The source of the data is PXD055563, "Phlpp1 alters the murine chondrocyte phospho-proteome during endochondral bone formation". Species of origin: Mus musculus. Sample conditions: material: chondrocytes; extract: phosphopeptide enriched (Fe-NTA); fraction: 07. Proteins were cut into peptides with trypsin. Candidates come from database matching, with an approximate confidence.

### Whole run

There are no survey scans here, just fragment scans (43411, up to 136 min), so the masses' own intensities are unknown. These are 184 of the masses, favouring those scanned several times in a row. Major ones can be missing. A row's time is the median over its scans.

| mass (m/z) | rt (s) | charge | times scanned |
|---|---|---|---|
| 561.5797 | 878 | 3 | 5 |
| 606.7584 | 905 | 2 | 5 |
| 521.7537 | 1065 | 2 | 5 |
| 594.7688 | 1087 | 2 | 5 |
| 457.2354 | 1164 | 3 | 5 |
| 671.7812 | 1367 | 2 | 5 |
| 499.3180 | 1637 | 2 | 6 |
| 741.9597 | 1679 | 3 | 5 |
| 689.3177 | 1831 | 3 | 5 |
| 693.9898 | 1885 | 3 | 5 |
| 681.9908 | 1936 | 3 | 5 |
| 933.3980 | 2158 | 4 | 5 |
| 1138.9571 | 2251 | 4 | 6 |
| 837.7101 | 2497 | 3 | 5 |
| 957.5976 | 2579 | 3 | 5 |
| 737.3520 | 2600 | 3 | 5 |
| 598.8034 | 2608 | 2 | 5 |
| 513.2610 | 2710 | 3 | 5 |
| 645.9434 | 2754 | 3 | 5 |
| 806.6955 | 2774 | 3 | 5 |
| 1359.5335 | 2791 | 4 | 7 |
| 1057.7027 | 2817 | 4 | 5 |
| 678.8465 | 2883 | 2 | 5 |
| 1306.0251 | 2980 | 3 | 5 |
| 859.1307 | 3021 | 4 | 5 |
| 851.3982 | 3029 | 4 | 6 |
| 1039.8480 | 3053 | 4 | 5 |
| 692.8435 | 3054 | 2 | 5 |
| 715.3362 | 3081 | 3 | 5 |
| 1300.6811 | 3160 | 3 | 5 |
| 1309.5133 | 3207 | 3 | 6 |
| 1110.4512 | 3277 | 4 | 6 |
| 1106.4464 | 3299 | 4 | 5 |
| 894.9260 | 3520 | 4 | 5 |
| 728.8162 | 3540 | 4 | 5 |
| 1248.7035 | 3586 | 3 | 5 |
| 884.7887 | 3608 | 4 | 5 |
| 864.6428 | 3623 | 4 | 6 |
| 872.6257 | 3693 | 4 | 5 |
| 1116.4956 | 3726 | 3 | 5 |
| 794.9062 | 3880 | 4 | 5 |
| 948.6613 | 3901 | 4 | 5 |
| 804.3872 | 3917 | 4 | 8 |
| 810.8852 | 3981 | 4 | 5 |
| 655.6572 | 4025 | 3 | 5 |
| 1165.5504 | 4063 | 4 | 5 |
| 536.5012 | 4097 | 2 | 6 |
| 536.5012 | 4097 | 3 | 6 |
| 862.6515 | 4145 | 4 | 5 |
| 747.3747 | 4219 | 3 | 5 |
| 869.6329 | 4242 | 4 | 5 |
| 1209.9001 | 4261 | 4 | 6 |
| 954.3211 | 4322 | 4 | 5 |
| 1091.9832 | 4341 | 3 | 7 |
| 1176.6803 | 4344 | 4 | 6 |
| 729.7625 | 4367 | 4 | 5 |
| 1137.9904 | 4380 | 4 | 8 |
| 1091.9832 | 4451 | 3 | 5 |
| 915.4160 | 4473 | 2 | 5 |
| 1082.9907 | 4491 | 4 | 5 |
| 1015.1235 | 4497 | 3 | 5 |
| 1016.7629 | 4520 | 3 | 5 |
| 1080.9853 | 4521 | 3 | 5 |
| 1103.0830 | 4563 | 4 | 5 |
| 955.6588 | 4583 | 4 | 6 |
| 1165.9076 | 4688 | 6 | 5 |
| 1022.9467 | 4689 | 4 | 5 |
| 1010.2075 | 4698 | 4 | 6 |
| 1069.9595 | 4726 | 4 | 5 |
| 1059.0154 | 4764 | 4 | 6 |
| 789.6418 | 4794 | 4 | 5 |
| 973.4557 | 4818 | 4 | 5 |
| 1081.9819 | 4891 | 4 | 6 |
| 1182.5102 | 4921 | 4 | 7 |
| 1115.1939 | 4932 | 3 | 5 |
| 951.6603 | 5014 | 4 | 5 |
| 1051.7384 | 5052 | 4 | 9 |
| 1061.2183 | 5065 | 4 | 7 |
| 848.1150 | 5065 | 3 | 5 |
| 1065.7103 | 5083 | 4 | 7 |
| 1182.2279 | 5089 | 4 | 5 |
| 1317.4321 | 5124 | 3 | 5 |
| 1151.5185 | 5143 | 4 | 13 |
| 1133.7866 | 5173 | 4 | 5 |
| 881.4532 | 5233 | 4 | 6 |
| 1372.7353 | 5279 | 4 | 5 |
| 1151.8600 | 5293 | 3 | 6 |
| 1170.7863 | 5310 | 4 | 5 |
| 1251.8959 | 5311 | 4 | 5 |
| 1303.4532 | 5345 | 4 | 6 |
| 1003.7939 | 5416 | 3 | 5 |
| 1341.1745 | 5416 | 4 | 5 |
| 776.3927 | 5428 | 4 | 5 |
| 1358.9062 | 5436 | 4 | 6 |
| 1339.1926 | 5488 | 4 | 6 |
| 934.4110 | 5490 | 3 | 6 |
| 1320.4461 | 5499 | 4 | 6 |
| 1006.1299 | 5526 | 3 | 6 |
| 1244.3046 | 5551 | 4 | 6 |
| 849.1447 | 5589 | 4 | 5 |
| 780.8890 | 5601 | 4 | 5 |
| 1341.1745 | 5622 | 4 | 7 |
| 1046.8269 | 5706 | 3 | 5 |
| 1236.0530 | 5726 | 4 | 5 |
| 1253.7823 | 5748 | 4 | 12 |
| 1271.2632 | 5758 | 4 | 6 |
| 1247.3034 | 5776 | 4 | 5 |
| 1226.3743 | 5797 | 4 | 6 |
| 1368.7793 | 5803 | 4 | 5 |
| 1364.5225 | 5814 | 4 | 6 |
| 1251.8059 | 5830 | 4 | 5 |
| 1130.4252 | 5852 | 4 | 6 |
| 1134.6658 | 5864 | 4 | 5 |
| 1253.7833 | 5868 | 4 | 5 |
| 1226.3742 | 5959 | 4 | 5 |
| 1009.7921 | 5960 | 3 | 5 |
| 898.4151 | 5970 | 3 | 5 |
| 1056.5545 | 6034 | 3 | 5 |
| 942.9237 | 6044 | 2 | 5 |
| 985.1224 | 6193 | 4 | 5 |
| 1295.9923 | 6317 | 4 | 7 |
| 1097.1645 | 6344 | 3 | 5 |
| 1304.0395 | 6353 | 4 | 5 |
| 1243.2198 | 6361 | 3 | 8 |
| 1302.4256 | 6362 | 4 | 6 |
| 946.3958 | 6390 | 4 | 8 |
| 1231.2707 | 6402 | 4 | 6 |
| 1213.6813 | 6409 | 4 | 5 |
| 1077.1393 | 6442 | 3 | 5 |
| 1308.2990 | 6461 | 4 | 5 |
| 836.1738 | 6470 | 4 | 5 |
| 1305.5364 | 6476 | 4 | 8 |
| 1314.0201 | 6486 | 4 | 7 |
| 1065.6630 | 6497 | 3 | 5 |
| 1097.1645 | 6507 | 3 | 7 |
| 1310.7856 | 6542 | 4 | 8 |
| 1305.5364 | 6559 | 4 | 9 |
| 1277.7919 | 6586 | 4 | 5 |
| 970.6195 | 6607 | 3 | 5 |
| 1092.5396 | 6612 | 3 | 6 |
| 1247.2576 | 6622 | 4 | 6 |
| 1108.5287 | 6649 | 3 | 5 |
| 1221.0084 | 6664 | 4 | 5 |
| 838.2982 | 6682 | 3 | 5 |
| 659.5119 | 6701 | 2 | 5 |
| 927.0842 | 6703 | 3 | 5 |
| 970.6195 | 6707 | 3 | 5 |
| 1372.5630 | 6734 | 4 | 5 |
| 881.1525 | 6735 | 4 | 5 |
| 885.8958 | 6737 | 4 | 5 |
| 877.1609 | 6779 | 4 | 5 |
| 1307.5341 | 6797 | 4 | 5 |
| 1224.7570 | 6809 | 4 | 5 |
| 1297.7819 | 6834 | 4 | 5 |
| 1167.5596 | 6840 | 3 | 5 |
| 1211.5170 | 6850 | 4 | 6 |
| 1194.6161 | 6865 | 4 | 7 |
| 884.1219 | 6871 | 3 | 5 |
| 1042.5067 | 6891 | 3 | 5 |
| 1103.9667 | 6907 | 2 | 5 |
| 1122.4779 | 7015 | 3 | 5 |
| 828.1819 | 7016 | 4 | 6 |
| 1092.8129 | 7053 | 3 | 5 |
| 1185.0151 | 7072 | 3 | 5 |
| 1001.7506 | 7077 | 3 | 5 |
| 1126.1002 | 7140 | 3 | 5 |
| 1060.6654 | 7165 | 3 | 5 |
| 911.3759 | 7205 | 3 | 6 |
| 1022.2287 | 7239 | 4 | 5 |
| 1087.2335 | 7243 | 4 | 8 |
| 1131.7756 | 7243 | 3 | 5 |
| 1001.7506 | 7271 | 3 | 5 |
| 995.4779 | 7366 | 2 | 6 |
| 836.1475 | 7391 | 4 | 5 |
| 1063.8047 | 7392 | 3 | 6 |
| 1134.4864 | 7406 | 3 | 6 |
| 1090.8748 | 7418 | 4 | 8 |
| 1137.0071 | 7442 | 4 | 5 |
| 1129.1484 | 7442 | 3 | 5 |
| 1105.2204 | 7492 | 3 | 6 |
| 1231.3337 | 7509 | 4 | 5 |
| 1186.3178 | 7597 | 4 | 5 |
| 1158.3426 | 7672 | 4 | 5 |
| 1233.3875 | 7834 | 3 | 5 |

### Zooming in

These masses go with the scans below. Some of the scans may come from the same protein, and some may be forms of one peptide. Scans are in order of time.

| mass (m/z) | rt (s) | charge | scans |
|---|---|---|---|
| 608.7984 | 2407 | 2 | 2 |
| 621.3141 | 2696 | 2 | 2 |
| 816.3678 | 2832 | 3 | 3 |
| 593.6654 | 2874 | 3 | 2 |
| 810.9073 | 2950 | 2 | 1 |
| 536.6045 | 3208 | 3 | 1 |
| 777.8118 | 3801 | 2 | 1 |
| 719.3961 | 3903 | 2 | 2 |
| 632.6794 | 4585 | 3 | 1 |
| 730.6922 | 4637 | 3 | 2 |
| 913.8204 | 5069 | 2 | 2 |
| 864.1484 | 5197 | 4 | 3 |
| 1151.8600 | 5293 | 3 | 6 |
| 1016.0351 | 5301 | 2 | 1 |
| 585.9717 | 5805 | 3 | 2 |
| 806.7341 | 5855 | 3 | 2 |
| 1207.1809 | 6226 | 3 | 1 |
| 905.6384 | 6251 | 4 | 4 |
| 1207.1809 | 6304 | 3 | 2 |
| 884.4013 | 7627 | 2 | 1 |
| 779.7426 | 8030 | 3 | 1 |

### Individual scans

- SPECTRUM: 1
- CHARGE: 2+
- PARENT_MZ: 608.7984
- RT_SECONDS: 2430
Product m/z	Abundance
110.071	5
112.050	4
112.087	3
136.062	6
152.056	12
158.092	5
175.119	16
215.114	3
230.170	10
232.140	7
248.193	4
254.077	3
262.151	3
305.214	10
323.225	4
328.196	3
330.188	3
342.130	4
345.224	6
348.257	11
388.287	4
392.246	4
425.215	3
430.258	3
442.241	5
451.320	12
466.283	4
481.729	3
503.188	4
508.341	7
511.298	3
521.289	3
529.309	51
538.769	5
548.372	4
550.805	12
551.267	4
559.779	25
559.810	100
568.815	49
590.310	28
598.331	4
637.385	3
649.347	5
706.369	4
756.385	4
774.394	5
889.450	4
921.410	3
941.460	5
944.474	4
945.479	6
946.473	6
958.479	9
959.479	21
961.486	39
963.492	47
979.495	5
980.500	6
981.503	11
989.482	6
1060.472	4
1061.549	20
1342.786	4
Annotated peaks:
y1 +R: 175.119
y2 +G: 232.140
y3 +L: 345.224
y5 +PS: 529.309
b1 +(+304.21)-S: 392.246
b2 +E: 521.289
y1-NH3: 158.092
y2-NH3: 215.114
y3-NH3: 328.196
y5-H2O: 511.298
y6-H3PO4: 598.331
b3-H3PO4: 590.310
b5-H3PO4: 774.394
parent-H3PO4^2+: 559.810
imm(R-NH3): 112.087
intact tag: 305.214
Shortlist:
1. (+304.21)-SES(+79.97)PSLGR (fairly high)
Source protein: IFN-response element binding factor 2 (Srsf2, Q06477)

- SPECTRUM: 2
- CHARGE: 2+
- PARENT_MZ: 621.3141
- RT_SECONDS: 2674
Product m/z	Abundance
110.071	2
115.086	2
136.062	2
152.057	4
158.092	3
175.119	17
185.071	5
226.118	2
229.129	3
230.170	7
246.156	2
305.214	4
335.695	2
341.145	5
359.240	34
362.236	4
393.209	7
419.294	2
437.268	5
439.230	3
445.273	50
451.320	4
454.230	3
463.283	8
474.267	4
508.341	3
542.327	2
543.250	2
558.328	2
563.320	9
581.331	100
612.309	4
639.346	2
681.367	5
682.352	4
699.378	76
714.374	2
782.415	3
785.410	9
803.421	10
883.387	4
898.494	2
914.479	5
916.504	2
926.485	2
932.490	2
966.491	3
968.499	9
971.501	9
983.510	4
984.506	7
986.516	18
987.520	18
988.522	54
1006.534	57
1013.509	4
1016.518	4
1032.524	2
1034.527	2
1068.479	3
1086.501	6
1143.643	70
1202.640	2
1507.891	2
Annotated peaks:
y1 +R: 175.119
y2 +A: 246.156
y3 +L: 359.240
y4 +D: 474.267
y6 +PQ: 699.378
b1 +(+304.21)-G: 362.236
b2 +T(+79.97): 543.250
b5 +PQD: 883.387
y1-NH3: 158.092
y2-NH3: 229.129
y6-H2O: 681.367
y6-NH3: 682.352
y7-H3PO4: 782.415
b2-H3PO4: 445.273
b3-H3PO4: 542.327
b5-H3PO4: 785.410
b6-H3PO4: 898.494
parent-H2O^2+: 612.309
int. PQD: 341.145
int. PQDL: 454.230
intact tag: 305.214
Shortlist:
1. (+304.21)-GT(+79.97)PQDLAR (high)
Source protein: Talin-1 (Tln1, P26039)

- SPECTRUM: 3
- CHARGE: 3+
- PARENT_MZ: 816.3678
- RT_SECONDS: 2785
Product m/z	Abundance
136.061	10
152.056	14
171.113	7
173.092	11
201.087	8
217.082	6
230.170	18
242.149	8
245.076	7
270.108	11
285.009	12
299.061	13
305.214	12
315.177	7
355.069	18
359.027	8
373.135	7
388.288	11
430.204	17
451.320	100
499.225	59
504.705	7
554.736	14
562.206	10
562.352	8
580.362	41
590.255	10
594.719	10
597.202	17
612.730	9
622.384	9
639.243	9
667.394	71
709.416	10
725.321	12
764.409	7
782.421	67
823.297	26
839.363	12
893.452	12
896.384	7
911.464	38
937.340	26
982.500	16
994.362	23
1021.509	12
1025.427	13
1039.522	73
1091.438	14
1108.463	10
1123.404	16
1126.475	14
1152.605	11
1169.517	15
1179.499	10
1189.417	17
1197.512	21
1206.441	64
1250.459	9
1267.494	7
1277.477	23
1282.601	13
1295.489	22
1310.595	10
Annotated peaks:
y1 +K(+304.21): 451.320
intact tag: 305.214
Shortlist:
1. (+42.01)-MLSC(+57.02)NIC(+57.02)GETVNSEPDM(+15.99)K(+304.21) (very low)
2. (+42.01)-M(+15.99)LSC(+57.02)NIC(+57.02)GETVNSEPDMK(+304.21) (very low)
Source protein: Zinc finger-containing ubiquitin peptidase 1 (Zup1, Q3T9Z9), if the peptide is right

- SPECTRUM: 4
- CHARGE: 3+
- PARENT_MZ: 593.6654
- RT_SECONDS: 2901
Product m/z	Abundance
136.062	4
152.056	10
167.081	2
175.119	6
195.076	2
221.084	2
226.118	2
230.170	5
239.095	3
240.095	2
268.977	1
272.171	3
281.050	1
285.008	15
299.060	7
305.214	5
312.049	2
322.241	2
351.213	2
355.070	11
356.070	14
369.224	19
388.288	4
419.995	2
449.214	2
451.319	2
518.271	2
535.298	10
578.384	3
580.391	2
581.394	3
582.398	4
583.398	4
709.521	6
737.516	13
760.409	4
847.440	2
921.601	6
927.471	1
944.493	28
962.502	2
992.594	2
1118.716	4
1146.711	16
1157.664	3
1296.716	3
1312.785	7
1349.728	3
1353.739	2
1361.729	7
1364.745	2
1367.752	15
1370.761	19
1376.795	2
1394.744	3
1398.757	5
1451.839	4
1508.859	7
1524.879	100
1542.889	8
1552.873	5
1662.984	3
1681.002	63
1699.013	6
Annotated peaks:
y1 +R: 175.119
y2 +P: 272.171
y3 +P: 369.224
b1 +(+304.21)-K(+304.21): 737.516
b3 +PS: 921.601
b5 +PQ: 1146.711
y3-H2O: 351.213
y5-H3PO4: 535.298
y7-H3PO4: 760.409
y8-H3PO4: 847.440
y9-H3PO4: 944.493
b7-H3PO4: 1312.785
a1: 709.521
a5: 1118.716
intact tag: 305.214
Shortlist:
1. (+304.21)-K(+304.21)PSPQPS(+79.97)PPR (high)
Source protein: Cyclin-K (Ccnk, O88874)

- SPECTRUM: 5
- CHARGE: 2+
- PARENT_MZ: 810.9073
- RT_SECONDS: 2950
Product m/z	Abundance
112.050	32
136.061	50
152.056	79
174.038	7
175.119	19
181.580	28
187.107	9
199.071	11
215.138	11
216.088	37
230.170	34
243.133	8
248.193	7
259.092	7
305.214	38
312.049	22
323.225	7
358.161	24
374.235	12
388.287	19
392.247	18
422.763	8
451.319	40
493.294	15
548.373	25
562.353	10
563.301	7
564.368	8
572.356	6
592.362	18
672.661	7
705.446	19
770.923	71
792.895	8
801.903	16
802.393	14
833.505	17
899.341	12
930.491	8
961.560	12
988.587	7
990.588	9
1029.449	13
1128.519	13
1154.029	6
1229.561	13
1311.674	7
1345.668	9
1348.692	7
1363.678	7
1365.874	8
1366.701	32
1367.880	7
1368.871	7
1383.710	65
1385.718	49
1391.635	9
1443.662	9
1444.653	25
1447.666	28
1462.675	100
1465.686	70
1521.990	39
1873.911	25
Annotated peaks:
y1 +R: 175.119
y7: 1029.449
y8 +V: 1128.519
y9 +T: 1229.561
b1 +(+304.21)-S: 392.247
b2 +T: 493.294
b3 +V: 592.362
b4 +L: 705.446
b5 +Q: 833.505
b6 +Q: 961.560
y6-NH3: 899.341
a3: 564.368
parent-H2O^2+: 801.903
parent-NH3^2+: 802.393
intact tag: 305.214
Shortlist:
1. (+304.21)-STVLQQQY(+79.97)NR (high)
Source protein: Talin-1 (Tln1, P26039)

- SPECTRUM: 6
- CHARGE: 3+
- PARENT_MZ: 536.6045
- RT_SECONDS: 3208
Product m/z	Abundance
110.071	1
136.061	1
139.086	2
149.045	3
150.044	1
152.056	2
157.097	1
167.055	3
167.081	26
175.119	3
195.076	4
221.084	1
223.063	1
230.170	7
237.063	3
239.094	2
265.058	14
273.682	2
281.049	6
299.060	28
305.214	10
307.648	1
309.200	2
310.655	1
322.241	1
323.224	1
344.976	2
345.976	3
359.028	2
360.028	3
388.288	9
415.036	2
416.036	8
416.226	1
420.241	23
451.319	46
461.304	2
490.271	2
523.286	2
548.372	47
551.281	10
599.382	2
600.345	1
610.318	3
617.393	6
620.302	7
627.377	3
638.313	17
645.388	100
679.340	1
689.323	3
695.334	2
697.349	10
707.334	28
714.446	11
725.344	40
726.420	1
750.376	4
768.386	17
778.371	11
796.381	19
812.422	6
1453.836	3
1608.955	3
Annotated peaks:
y1 +K(+304.21): 451.319
y2 +P: 548.372
y4 +PS(+79.97): 812.422
b1 +(+304.21)-D: 420.241
b2 +M: 551.281
b3 +S: 638.313
b4 +S: 725.344
b5 +A: 796.381
y3-H3PO4: 617.393
y3-H3PO4^2+: 309.200
y4-H3PO4: 714.446
b3-H2O: 620.302
b4-H2O: 707.334
b5-H2O: 778.371
a2: 523.286
a3: 610.318
a4: 697.349
a5: 768.386
int. PS(+79.97)-CO: 237.063
int. PS(+79.97): 265.058
intact tag: 305.214
Shortlist:
1. (+304.21)-DMSSAPS(+79.97)PK(+304.21) (high)
Source protein: Transcription factor HIVEP3 (Hivep3, A2A884)

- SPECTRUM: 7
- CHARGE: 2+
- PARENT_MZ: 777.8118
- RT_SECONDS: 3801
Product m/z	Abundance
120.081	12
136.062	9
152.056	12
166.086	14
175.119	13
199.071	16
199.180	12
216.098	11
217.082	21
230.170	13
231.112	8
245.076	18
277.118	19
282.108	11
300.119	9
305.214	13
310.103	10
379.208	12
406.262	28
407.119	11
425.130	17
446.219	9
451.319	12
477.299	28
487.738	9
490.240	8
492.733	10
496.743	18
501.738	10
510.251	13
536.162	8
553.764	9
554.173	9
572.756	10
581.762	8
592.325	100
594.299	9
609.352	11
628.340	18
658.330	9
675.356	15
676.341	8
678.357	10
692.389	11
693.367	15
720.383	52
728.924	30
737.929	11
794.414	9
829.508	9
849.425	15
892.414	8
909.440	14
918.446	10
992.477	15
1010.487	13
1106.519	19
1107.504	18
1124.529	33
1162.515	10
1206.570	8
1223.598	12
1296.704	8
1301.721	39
Annotated peaks:
y1 +F: 166.086
b1 +(+304.21)-T: 406.262
b2 +A: 477.299
b3 +D: 592.325
b4 +Q: 720.383
b5 +E: 849.425
y2-H2O: 277.118
b6-H3PO4: 918.446
b8-H3PO4: 1162.515
a4: 692.389
imm(F): 120.081
intact tag: 305.214
Shortlist:
1. (+304.21)-TADQES(+79.97)EDEF (high)
Source protein: BBSome complex assembly protein BBS10 (Bbs10, Q9DBI2)

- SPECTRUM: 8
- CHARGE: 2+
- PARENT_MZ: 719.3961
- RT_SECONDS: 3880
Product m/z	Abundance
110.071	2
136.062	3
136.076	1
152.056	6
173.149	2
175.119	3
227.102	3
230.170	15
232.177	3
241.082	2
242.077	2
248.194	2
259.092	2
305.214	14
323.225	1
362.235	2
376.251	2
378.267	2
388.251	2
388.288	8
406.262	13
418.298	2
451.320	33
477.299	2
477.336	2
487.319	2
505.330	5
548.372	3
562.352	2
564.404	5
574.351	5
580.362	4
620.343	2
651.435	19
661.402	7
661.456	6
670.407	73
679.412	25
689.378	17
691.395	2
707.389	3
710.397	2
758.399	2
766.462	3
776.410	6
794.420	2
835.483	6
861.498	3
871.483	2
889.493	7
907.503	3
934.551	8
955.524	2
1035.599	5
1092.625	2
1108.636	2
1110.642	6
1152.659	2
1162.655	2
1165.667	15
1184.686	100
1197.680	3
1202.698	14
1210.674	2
Annotated peaks:
y1 +K(+304.21): 451.320
y2 +I: 564.404
y3 +S: 651.435
y4 +D: 766.462
b1 +(+304.21)-T: 406.262
b2 +V: 505.330
y5-H3PO4: 835.483
y6-H3PO4: 934.551
b2-H2O: 487.319
b3-H3PO4: 574.351
b4-H3PO4: 689.378
b5-H3PO4: 776.410
b6-H3PO4: 889.493
a1: 378.267
a2: 477.336
parent-H3PO4^2+: 670.407
parent-H2O^2+: 710.397
intact tag: 305.214
Shortlist:
1. (+304.21)-TVS(+79.97)DSIK(+304.21) (high)
Source protein: Talin-1 (Tln1, P26039) (or a close relative)

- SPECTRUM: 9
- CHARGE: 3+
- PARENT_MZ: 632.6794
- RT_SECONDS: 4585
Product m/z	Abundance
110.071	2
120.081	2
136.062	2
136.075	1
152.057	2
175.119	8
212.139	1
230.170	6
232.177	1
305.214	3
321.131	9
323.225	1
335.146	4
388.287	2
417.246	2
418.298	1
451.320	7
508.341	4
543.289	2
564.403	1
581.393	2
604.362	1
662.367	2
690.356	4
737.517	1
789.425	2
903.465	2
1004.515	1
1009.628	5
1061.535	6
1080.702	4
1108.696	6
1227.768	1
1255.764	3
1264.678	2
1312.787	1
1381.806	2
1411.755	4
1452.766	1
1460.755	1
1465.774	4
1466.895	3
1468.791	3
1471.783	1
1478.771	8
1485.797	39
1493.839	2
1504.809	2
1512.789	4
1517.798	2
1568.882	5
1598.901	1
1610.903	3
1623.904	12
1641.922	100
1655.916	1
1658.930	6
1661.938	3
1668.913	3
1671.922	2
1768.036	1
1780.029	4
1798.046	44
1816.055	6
Annotated peaks:
y1 +R: 175.119
y3 +LE: 417.246
b1 +(+304.21)-K(+304.21): 737.517
b4 +GTN: 1009.628
b5 +V: 1108.696
b6 +F: 1255.764
b7 +G: 1312.787
y5-H3PO4: 543.289
y6-H3PO4: 690.356
y7-H3PO4: 789.425
y8-H3PO4: 903.465
y9-H3PO4: 1004.515
y10-H3PO4: 1061.535
b8-H3PO4: 1381.806
a5: 1080.702
a6: 1227.768
imm(F): 120.081
intact tag: 305.214
Shortlist:
1. (+304.21)-K(+304.21)GTNVFGS(+79.97)LER (high)
Source protein: Maternal embryonic leucine zipper kinase (Melk, Q61846)

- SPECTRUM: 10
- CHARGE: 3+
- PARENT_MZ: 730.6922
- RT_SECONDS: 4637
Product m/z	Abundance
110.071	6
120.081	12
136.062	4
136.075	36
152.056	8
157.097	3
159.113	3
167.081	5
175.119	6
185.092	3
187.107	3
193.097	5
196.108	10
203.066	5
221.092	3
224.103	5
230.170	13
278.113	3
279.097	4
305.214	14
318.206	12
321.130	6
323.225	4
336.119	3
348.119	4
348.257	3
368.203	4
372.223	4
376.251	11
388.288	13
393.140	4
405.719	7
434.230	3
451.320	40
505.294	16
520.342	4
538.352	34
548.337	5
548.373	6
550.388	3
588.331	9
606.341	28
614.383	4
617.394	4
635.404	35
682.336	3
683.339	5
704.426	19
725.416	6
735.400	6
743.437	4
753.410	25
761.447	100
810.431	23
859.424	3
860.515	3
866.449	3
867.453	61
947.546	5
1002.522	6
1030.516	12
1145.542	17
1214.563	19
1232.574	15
Annotated peaks:
y1 +K(+304.21): 451.320
y2 +S: 538.352
y3 +P: 635.404
y3^2+: 318.206
y5 +GS(+79.97): 859.424
b1 +(+304.21)-A: 376.251
b2 +E: 505.294
b3 +T: 606.341
b4 +F: 753.410
b5 +G: 810.431
b6 +G: 867.453
b7 +Y: 1030.516
b8 +D: 1145.542
b9 +S: 1232.574
y2-H2O: 520.342
y3-H2O: 617.394
y4-H3PO4: 704.426
y5-H3PO4: 761.447
y6-H3PO4: 860.515
y7-H3PO4: 947.546
b3-H2O: 588.331
b4-H2O: 735.400
b9-H2O: 1214.563
a1: 348.257
a4: 725.416
a7: 1002.522
int. VG: 157.097
int. SV-CO: 159.113
int. PS-H2O: 167.081
int. PS: 185.092
int. SV: 187.107
int. GY-CO: 193.097
int. DS: 203.066
int. GY: 221.092
int. GGY: 278.113
int. YD: 279.097
int. GYD: 336.119
int. GGYD: 393.140
imm(F): 120.081
imm(Y): 136.075
intact tag: 305.214
Shortlist:
1. (+304.21)-AETFGGYDSVGS(+79.97)PSK(+304.21) (high)
Source protein: Rho guanine nucleotide exchange factor 18 (Arhgef18, Q6P9R4)

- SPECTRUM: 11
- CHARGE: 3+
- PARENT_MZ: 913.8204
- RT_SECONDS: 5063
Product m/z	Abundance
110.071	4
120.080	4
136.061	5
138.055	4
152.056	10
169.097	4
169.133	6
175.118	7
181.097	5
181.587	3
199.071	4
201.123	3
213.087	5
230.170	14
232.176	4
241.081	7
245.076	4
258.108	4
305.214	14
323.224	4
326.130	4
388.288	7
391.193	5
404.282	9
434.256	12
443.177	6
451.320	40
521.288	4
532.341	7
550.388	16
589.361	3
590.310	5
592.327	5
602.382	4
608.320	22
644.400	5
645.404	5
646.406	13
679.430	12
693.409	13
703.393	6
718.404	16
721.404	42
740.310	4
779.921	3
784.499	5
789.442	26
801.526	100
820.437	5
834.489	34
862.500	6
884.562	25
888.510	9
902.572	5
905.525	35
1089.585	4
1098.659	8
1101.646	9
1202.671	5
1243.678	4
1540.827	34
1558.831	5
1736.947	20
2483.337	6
Annotated peaks:
y1 +K(+304.21): 451.320
y4 +PPR: 801.526
b1 +(+304.21)-E: 434.256
b2 +S: 521.288
b3 +S: 608.320
b4 +I: 721.404
b5 +I: 834.489
b6 +A: 905.525
b8 +PV: 1101.646
y4-NH3: 784.499
y5-H3PO4: 884.562
y7-H3PO4: 1098.659
y11-H3PO4: 1540.827
y13-H3PO4: 1736.947
b3-H2O: 590.310
b4-H2O: 703.393
a4: 693.409
int. AP: 169.097
int. SI: 201.123
int. ED: 245.076
int. PTED: 443.177
intact tag: 305.214
Shortlist:
1. (+304.21)-ESSIIAPVPTEDVDT(+79.97)PPRK(+304.21) (fairly high)
2. (+304.21)-ESSIIAPVPT(+79.97)EDVDTPPRK(+304.21) (very low)
Source protein: Histone-lysine N-methyltransferase EZH2 (Ezh2, Q61188)

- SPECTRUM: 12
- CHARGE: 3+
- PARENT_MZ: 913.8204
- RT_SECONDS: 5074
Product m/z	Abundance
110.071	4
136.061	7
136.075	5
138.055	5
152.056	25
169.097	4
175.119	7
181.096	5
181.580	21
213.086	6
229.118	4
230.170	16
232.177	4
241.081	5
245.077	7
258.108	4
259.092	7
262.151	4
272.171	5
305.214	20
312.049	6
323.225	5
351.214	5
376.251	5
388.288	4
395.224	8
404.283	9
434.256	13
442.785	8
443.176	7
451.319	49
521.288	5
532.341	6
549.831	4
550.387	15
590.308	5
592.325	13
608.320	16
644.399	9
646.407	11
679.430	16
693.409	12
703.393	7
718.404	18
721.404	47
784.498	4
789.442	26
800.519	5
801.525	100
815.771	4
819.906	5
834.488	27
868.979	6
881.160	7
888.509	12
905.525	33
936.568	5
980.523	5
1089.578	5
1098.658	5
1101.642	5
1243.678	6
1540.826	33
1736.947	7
Same precursor as scan 11 and at about the same time. Recurring here: scan 11's b2, b3, b4, b5, b6, b8, y1 and y4.
Annotated peaks:
y1 +K(+304.21): 451.319
y4 +PPR: 801.525
y11^2+: 819.906
b1 +(+304.21)-E: 434.256
b2 +S: 521.288
b3 +S: 608.320
b4 +I: 721.404
b5 +I: 834.488
b6 +A: 905.525
b8 +PV: 1101.642
y4-NH3: 784.498
y5-H3PO4^2+: 442.785
y7-H3PO4: 1098.658
y7-H3PO4^2+: 549.831
y11-H3PO4: 1540.826
y13-H3PO4: 1736.947
y13-H3PO4^2+: 868.979
b3-H2O: 590.308
b4-H2O: 703.393
a4: 693.409
parent-H3PO4^3+: 881.160
int. AP: 169.097
int. ED: 245.077
int. PPR: 351.214
int. PTED: 443.176
intact tag: 305.214
Shortlist:
1. (+304.21)-ESSIIAPVPTEDVDT(+79.97)PPRK(+304.21) (high)
Source protein: Histone-lysine N-methyltransferase EZH2 (Ezh2, Q61188)

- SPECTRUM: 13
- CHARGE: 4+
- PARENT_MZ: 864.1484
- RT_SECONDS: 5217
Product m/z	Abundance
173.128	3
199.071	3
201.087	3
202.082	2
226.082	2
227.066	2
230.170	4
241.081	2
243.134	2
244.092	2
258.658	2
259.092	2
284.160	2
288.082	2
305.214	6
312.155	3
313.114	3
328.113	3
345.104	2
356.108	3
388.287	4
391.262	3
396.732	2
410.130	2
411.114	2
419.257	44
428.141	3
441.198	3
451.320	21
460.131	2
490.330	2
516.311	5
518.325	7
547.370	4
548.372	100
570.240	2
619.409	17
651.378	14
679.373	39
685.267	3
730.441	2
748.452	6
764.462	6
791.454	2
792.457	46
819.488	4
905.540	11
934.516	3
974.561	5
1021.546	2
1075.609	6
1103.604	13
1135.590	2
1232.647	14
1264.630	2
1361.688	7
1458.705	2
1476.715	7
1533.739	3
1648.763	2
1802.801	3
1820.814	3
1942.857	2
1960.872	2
Annotated peaks:
y1 +K(+304.21): 451.320
y2 +P: 548.372
y3 +A: 619.409
y4 +E: 748.452
y5 +A: 819.488
y6 +D: 934.516
y7 +S: 1021.546
y8 +N: 1135.590
y9 +E: 1264.630
b1 +(+304.21)-N: 419.257
b2 +P: 516.311
b3 +Y: 679.373
b4 +L: 792.457
b5 +L: 905.540
y4-H2O: 730.441
b6-H3PO4: 974.561
b7-H3PO4: 1103.604
b8-H3PO4: 1232.647
b9-H3PO4: 1361.688
b10-H3PO4: 1476.715
b11-H3PO4: 1533.739
b12-H3PO4: 1648.763
b14-H3PO4: 1820.814
a1: 391.262
a3: 651.378
a4: 764.462
int. AE: 201.087
int. NS: 202.082
int. EN-H2O: 226.082
int. EE-H2O: 241.081
int. IE: 243.134
int. EN: 244.092
int. EE: 259.092
int. DGD: 288.082
int. DGDG: 345.104
int. LS(+79.97)E: 410.130
intact tag: 305.214
Shortlist:
1. (+304.21)-NPYLLS(+79.97)EEEDGDGDASIENSDAEAPK(+304.21) (high)
Source protein: Ribosome quality control complex subunit NEMF (Nemf, Q8CCP0)

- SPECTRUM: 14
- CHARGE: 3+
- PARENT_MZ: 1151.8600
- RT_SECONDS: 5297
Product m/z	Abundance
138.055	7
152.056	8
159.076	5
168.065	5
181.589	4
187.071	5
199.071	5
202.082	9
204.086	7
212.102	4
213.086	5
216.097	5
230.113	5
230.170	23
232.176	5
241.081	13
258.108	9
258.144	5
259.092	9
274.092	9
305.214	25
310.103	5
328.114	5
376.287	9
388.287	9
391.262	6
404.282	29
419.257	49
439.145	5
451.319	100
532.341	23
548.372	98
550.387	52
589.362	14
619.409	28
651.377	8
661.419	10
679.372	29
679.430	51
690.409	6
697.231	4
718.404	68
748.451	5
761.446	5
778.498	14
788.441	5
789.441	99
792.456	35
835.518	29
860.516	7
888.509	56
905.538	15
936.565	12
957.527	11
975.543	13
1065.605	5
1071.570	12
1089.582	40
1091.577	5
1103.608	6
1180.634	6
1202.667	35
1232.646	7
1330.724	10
Same neutral mass as scan 13, at another charge. The peaks in common include scan 13's b1, b3, b4, b5, y1, y2, y3 and y4.
Annotated peaks:
y1 +K(+304.21): 451.319
y2 +P: 548.372
y3 +A: 619.409
y4 +E: 748.451
b1 +(+304.21)-N: 419.257
b3 +PY: 679.372
b4 +L: 792.456
b5 +L: 905.538
b5-NH3: 888.509
b7-H3PO4: 1103.608
b8-H3PO4: 1232.646
a1: 391.262
a3: 651.377
intact tag: 305.214
Shortlist:
1. (+304.21)-NPYLLS(+79.97)EEEDGDGDASIENSDAEAPK(+304.21) (medium)
2. (+304.21)-NPYLLSEEEDGDGDASIENS(+79.97)DAEAPK(+304.21) (very low)
3. (+304.21)-NPYLLSEEEDGDGDAS(+79.97)IENSDAEAPK(+304.21) (very low)
Source protein: Ribosome quality control complex subunit NEMF (Nemf, Q8CCP0)

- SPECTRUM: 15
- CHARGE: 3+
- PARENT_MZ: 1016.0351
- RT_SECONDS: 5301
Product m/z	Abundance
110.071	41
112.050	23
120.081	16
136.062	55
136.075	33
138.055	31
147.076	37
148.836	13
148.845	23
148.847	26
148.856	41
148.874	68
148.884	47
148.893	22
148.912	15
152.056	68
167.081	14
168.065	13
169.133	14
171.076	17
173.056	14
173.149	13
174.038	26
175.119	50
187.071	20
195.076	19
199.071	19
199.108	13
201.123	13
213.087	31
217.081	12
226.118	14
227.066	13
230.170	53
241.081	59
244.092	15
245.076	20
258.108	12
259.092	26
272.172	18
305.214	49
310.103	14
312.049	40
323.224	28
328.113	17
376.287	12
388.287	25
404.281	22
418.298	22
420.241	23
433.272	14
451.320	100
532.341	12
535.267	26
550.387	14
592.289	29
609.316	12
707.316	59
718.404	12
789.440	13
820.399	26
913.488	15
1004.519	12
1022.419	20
Annotated peaks: no assignments
Shortlist: unknown

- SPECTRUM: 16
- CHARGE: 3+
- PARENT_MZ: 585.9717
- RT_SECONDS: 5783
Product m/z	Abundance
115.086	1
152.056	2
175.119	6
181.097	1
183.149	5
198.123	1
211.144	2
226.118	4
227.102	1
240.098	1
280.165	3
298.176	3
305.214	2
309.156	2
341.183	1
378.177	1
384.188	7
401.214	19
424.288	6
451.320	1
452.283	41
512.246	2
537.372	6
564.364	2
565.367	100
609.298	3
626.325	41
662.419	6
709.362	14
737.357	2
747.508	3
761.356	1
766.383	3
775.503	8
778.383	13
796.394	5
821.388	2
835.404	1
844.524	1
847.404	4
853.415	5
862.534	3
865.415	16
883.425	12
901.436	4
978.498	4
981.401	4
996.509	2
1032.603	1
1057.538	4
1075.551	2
Annotated peaks:
y1 +R: 175.119
y3 +PE: 401.214
y5 +PQ: 626.325
y8 +SST(+79.97): 981.401
b1 +(+304.21)-F: 452.283
b2 +L: 565.367
b3 +P: 662.419
b4 +I: 775.503
b5 +S: 862.534
y3-NH3: 384.188
y4-NH3: 512.246
y5-NH3: 609.298
y6-H3PO4: 709.362
y7-H3PO4: 796.394
y8-H3PO4: 883.425
y9-H3PO4: 996.509
b5-H2O: 844.524
b7-H3PO4: 1032.603
a1: 424.288
a2: 537.372
a4: 747.508
int. LP-CO: 183.149
int. PQ-CO: 198.123
int. LP: 211.144
int. PQ: 226.118
int. PE: 227.102
int. PIS-H2O: 280.165
int. PIS: 298.176
intact tag: 305.214
Shortlist:
1. (+304.21)-FLPISST(+79.97)PQPER (fairly high)
Source protein: Protein spire homolog 1 (Spire1, D3YTL8)

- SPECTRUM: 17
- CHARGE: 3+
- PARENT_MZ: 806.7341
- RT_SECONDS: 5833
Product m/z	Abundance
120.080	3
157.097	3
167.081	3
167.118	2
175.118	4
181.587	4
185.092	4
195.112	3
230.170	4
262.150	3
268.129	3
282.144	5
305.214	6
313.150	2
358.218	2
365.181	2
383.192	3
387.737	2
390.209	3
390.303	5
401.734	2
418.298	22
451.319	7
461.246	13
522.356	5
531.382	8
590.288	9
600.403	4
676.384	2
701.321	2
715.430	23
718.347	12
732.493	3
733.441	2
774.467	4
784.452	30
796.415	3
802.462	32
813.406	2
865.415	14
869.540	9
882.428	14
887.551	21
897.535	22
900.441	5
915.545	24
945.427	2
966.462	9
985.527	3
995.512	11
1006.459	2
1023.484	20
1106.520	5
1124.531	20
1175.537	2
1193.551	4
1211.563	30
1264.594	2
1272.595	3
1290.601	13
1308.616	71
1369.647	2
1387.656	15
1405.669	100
Annotated peaks:
y1 +R: 175.118
y2 +S: 262.150
y3 +Q: 390.209
y4 +A: 461.246
y5 +E: 590.288
y6 +Q: 718.347
y7 +F: 865.415
y8 +T: 966.462
y9 +G: 1023.484
y10 +T: 1124.531
y11 +S: 1211.563
y12 +P: 1308.616
y13 +P: 1405.669
b1 +(+304.21)-L: 418.298
b2 +L: 531.382
b4 +S(+79.97)D: 813.406
b5 +S: 900.441
y6-NH3: 701.321
y9-NH3: 1006.459
y10-H2O: 1106.520
y11-H2O: 1193.551
y12-H2O: 1290.601
y13-H2O: 1387.656
b3-H3PO4: 600.403
b4-H3PO4: 715.430
b5-H3PO4: 802.462
b5-H2O: 882.428
b6-H3PO4: 915.545
b6-H2O: 995.512
a1: 390.303
int. PS-CO: 157.097
int. PS-H2O: 167.081
int. PP-CO: 167.118
int. PS: 185.092
int. PP: 195.112
int. PPS: 282.144
int. PPST: 383.192
imm(F): 120.080
intact tag: 305.214
Shortlist:
1. (+304.21)-LLS(+79.97)DSLPPSTGTFQEAQSR (high)
Source protein: Talin-1 (Tln1, P26039)

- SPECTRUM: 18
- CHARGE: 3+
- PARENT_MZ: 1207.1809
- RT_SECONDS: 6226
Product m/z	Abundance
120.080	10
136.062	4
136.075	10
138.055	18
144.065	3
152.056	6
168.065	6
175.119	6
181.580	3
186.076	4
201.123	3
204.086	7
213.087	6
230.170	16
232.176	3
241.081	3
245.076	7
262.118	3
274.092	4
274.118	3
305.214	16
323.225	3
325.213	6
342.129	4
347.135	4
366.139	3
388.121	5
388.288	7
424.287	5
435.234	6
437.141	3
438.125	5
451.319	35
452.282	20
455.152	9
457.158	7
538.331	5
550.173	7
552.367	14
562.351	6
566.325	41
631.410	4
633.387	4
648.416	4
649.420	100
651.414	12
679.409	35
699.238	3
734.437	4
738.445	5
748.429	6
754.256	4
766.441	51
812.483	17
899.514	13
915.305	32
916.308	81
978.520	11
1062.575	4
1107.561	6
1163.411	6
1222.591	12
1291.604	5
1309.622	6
Annotated peaks:
y1 +K(+304.21): 451.319
y2 +T: 552.367
y3 +P: 649.420
y3^2+: 325.213
y4 +Y: 812.483
y5 +S: 899.514
y6 +Y: 1062.575
b1 +(+304.21)-F: 452.282
b2 +N: 566.325
b3 +I: 679.409
b4 +S: 766.441
b6 +PD: 978.520
b7 +E: 1107.561
b8 +D: 1222.591
b9 +S: 1309.622
y3-H2O: 631.410
b4-H2O: 748.429
b9-H2O: 1291.604
a1: 424.287
a2: 538.331
a3: 651.414
a4: 738.445
int. IS: 201.123
int. PD: 213.087
int. DE: 245.076
int. FN: 262.118
int. PDE: 342.129
int. PDED: 457.158
imm(F): 120.080
imm(Y): 136.075
intact tag: 305.214
Shortlist:
1. (+304.21)-FNISPDEDSSS(+79.97)YSSNS(+79.97)DFNYSYPTK(+304.21) (very low)
2. (+304.21)-FNISPDEDSSS(+79.97)YS(+79.97)SNSDFNYSYPTK(+304.21) (very low)
3. (+304.21)-FNISPDEDSSS(+79.97)YSS(+79.97)NSDFNYSYPTK(+304.21) (very low)
4. (+304.21)-FNISPDEDSSSYSS(+79.97)NS(+79.97)DFNYSYPTK(+304.21) (very low)
Source protein: Sodium-coupled neutral amino acid symporter 2 (Slc38a2, Q8CFE6), if the peptide is right

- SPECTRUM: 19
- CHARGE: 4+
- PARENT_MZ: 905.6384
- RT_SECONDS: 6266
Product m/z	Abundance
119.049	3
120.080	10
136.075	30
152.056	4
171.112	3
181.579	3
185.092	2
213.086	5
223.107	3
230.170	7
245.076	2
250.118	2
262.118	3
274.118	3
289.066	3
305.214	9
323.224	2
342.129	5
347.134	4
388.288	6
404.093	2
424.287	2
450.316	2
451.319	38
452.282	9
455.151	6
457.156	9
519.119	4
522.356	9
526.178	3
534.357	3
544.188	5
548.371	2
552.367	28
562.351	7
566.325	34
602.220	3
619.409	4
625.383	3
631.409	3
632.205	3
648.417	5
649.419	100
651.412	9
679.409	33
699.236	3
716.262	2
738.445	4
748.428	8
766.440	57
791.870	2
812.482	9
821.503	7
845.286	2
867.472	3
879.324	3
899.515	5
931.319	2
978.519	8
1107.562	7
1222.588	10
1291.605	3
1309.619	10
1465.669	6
Annotated peaks:
y1 +K(+304.21): 451.319
y2 +T: 552.367
y3 +P: 649.419
y4 +Y: 812.482
y5 +S: 899.515
b1 +(+304.21)-F: 452.282
b2 +N: 566.325
b3 +I: 679.409
b4 +S: 766.440
b6 +PD: 978.519
b7 +E: 1107.562
b8 +D: 1222.588
b9 +S: 1309.619
y2-H2O: 534.357
y3-H2O: 631.409
b4-H2O: 748.428
b9-H2O: 1291.605
b11-H3PO4: 1465.669
a1: 424.287
a3: 651.412
a4: 738.445
int. SP: 185.092
int. PD: 213.086
int. DE: 245.076
int. FN: 262.118
int. PDE: 342.129
int. PDED: 457.156
int. PDEDS: 544.188
imm(F): 120.080
imm(Y): 136.075
intact tag: 305.214
Shortlist:
1. (+304.21)-FNISPDEDSSS(+79.97)YS(+79.97)SNSDFNYSYPTK(+304.21) (very low)
2. (+304.21)-FNISPDEDSS(+79.97)SYS(+79.97)SNSDFNYSYPTK(+304.21) (very low)
3. (+304.21)-FNISPDEDSSS(+79.97)YSS(+79.97)NSDFNYSYPTK(+304.21) (very low)
4. (+304.21)-FNISPDEDSSS(+79.97)YSSNS(+79.97)DFNYSYPTK(+304.21) (very low)
Source protein: Sodium-coupled neutral amino acid symporter 2 (Slc38a2, Q8CFE6), if the peptide is right

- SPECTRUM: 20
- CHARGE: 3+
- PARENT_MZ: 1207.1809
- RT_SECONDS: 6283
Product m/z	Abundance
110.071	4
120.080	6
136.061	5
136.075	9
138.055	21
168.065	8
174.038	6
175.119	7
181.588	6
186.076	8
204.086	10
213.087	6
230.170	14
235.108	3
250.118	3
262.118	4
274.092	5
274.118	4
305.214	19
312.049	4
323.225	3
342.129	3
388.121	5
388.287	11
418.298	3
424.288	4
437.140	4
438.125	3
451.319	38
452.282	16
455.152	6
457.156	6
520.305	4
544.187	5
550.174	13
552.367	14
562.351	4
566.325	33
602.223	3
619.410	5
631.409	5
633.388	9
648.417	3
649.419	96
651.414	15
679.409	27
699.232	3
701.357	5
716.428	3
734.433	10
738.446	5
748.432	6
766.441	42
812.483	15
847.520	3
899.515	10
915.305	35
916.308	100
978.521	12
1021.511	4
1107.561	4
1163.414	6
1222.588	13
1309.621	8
Annotated peaks:
y1 +K(+304.21): 451.319
y2 +T: 552.367
y3 +P: 649.419
y4 +Y: 812.483
y5 +S: 899.515
b1 +(+304.21)-F: 452.282
b2 +N: 566.325
b3 +I: 679.409
b4 +S: 766.441
b6 +PD: 978.521
b7 +E: 1107.561
b8 +D: 1222.588
b9 +S: 1309.621
y3-H2O: 631.409
b4-H2O: 748.432
a1: 424.288
a3: 651.414
a4: 738.446
int. PD: 213.087
int. FN: 262.118
int. PDE: 342.129
int. PDED: 457.156
int. PDEDS: 544.187
imm(F): 120.080
imm(Y): 136.075
intact tag: 305.214
Shortlist:
1. (+304.21)-FNISPDEDSSSYSSNS(+79.97)DFNY(+79.97)SYPTK(+304.21) (very low)
2. (+304.21)-FNISPDEDSSS(+79.97)YSSNS(+79.97)DFNYSYPTK(+304.21) (very low)
3. (+304.21)-FNISPDEDSSS(+79.97)YSSNSDFNY(+79.97)SYPTK(+304.21) (very low)
4. (+304.21)-FNISPDEDSS(+79.97)SYSSNS(+79.97)DFNYSYPTK(+304.21) (very low)
Source protein: Sodium-coupled neutral amino acid symporter 2 (Slc38a2, Q8CFE6), if the peptide is right

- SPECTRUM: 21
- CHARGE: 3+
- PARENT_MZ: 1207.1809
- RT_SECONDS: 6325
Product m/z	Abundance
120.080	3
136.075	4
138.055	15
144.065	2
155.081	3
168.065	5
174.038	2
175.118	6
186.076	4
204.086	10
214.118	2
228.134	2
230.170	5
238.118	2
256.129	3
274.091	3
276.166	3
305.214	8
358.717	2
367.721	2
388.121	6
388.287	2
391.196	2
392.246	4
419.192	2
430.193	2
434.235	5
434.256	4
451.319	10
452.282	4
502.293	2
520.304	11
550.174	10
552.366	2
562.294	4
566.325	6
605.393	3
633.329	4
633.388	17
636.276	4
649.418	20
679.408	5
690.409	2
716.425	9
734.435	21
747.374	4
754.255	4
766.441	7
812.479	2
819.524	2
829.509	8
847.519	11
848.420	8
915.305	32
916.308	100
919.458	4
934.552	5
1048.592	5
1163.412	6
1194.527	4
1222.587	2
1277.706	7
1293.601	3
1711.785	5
Annotated peaks: no assignments
Shortlist: no peptide assigned

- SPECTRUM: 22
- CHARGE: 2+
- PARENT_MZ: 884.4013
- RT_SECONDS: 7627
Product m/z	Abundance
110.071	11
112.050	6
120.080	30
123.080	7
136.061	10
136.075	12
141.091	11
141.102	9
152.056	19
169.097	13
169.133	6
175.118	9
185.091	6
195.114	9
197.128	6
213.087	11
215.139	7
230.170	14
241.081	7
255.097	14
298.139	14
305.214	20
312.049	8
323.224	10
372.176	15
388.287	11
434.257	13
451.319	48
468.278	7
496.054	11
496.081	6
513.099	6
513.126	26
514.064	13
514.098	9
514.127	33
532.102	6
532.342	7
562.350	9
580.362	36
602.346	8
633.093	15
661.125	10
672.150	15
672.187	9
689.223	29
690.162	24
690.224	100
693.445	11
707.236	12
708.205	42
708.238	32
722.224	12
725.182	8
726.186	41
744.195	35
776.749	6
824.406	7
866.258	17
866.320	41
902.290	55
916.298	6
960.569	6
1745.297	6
Annotated peaks: no assignments
Shortlist: unassigned

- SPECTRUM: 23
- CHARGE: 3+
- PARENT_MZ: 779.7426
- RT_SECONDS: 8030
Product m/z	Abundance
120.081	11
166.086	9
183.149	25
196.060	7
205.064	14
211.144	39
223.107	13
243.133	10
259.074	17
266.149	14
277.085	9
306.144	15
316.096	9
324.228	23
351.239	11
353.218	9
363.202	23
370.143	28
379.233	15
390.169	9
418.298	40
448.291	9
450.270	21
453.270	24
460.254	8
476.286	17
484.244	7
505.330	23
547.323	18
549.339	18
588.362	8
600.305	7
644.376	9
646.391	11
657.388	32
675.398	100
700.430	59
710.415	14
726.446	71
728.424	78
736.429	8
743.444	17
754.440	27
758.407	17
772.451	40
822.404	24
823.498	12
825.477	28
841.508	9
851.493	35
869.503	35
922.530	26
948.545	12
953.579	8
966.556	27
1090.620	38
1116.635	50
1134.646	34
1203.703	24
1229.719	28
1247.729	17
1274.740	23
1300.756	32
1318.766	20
Annotated peaks:
y1 +F: 166.086
y2 +G: 223.107
y3 +M(+15.99): 370.143
y7: 822.404
b1 +(+304.21)-L: 418.298
b2 +S: 505.330
y3-CH4SO: 306.144
y7-CH4SO: 758.407
b3-H2O: 588.362
b4-H3PO4: 675.398
b5-H3PO4: 772.451
b6-H3PO4: 869.503
b7-H3PO4: 966.556
b9-H3PO4: 1134.646
b10-H3PO4: 1247.729
b11-H3PO4: 1318.766
int. PPA: 266.149
int. PLL: 324.228
int. PAIA: 353.218
int. PPPA: 363.202
int. PPAI: 379.233
int. LEM(+15.99): 390.169
int. PPAIA: 450.270
int. PLLE: 453.270
int. PPPPA: 460.254
int. PPPAI: 476.286
int. PPPAIA: 547.323
int. PPAIAV: 549.339
int. PLLEM(+15.99): 600.305
imm(F): 120.081
Shortlist:
1. (+304.21)-LSTS(+79.97)PPPPAIAVPLLEM(+15.99)GF (fairly high)
2. (+304.21)-LST(+79.97)SPPPPAIAVPLLEM(+15.99)GF (very low)
Source protein: HECT-type E3 ubiquitin transferase (Herc1, E9PZP8)

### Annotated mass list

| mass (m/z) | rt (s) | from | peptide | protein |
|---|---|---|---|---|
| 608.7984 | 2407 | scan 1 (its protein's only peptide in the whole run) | (+304.21)-SES(+79.97)PSLGR | Srsf2 (rests on one peptide) |
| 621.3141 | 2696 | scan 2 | (+304.21)-GT(+79.97)PQDLAR | Tln1 |
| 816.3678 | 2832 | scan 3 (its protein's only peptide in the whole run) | (+42.01)-MLSC(+57.02)NIC(+57.02)GETVNSEPDM(+15.99)K(+304.21) (only a guess) | Zup1, if the peptide is right (rests on one peptide) |
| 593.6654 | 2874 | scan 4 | (+304.21)-K(+304.21)PSPQPS(+79.97)PPR | Ccnk |
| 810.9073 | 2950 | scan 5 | (+304.21)-STVLQQQY(+79.97)NR | Tln1 |
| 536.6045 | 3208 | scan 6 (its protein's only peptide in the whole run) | (+304.21)-DMSSAPS(+79.97)PK(+304.21) | Hivep3 (rests on one peptide) |
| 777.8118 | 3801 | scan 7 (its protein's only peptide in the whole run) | (+304.21)-TADQES(+79.97)EDEF | Bbs10 (rests on one peptide) |
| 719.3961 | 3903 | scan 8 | (+304.21)-TVS(+79.97)DSIK(+304.21) | Tln1 (or a close relative) |
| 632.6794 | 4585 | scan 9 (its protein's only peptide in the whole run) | (+304.21)-K(+304.21)GTNVFGS(+79.97)LER | Melk (rests on one peptide) |
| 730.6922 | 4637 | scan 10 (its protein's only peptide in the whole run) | (+304.21)-AETFGGYDSVGS(+79.97)PSK(+304.21) | Arhgef18 (rests on one peptide) |
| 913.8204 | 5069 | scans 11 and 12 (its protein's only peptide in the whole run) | (+304.21)-ESSIIAPVPTEDVDT(+79.97)PPRK(+304.21) | Ezh2 (rests on one peptide) |
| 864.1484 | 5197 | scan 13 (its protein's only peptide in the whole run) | (+304.21)-NPYLLS(+79.97)EEEDGDGDASIENSDAEAPK(+304.21) | Nemf (rests on one peptide) |
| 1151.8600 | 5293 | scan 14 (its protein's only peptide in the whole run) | (+304.21)-NPYLLS(+79.97)EEEDGDGDASIENSDAEAPK(+304.21) (site uncertain) | Nemf (rests on one peptide) |
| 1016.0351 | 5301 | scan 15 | unknown | - |
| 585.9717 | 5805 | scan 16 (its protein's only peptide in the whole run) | (+304.21)-FLPISST(+79.97)PQPER | Spire1 (rests on one peptide) |
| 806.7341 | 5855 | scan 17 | (+304.21)-LLS(+79.97)DSLPPSTGTFQEAQSR | Tln1 |
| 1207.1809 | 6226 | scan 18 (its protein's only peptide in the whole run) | (+304.21)-FNISPDEDSSS(+79.97)YSSNS(+79.97)DFNYSYPTK(+304.21) (only a guess) | Slc38a2, if the peptide is right (rests on one peptide) |
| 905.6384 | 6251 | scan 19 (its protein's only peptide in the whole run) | (+304.21)-FNISPDEDSSS(+79.97)YS(+79.97)SNSDFNYSYPTK(+304.21) (only a guess) | Slc38a2, if the peptide is right (rests on one peptide) |
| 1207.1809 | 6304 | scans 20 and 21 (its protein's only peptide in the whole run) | (+304.21)-FNISPDEDSSSYSSNS(+79.97)DFNY(+79.97)SYPTK(+304.21) (only a guess) | Slc38a2, if the peptide is right (rests on one peptide) |
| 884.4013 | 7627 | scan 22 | unknown | - |
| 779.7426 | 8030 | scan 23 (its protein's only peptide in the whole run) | (+304.21)-LSTS(+79.97)PPPPAIAVPLLEM(+15.99)GF (site uncertain) | Herc1 (rests on one peptide) |

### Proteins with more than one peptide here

- Scans 2, 5, 8 and 17: 4 peptides of Talin-1 (Tln1, P26039). These scans cover residues 429-438, 1223-1241, 1262-1269 and 1639-1645 of its 2541 residues. 1 of the peptides could also come from a close relative.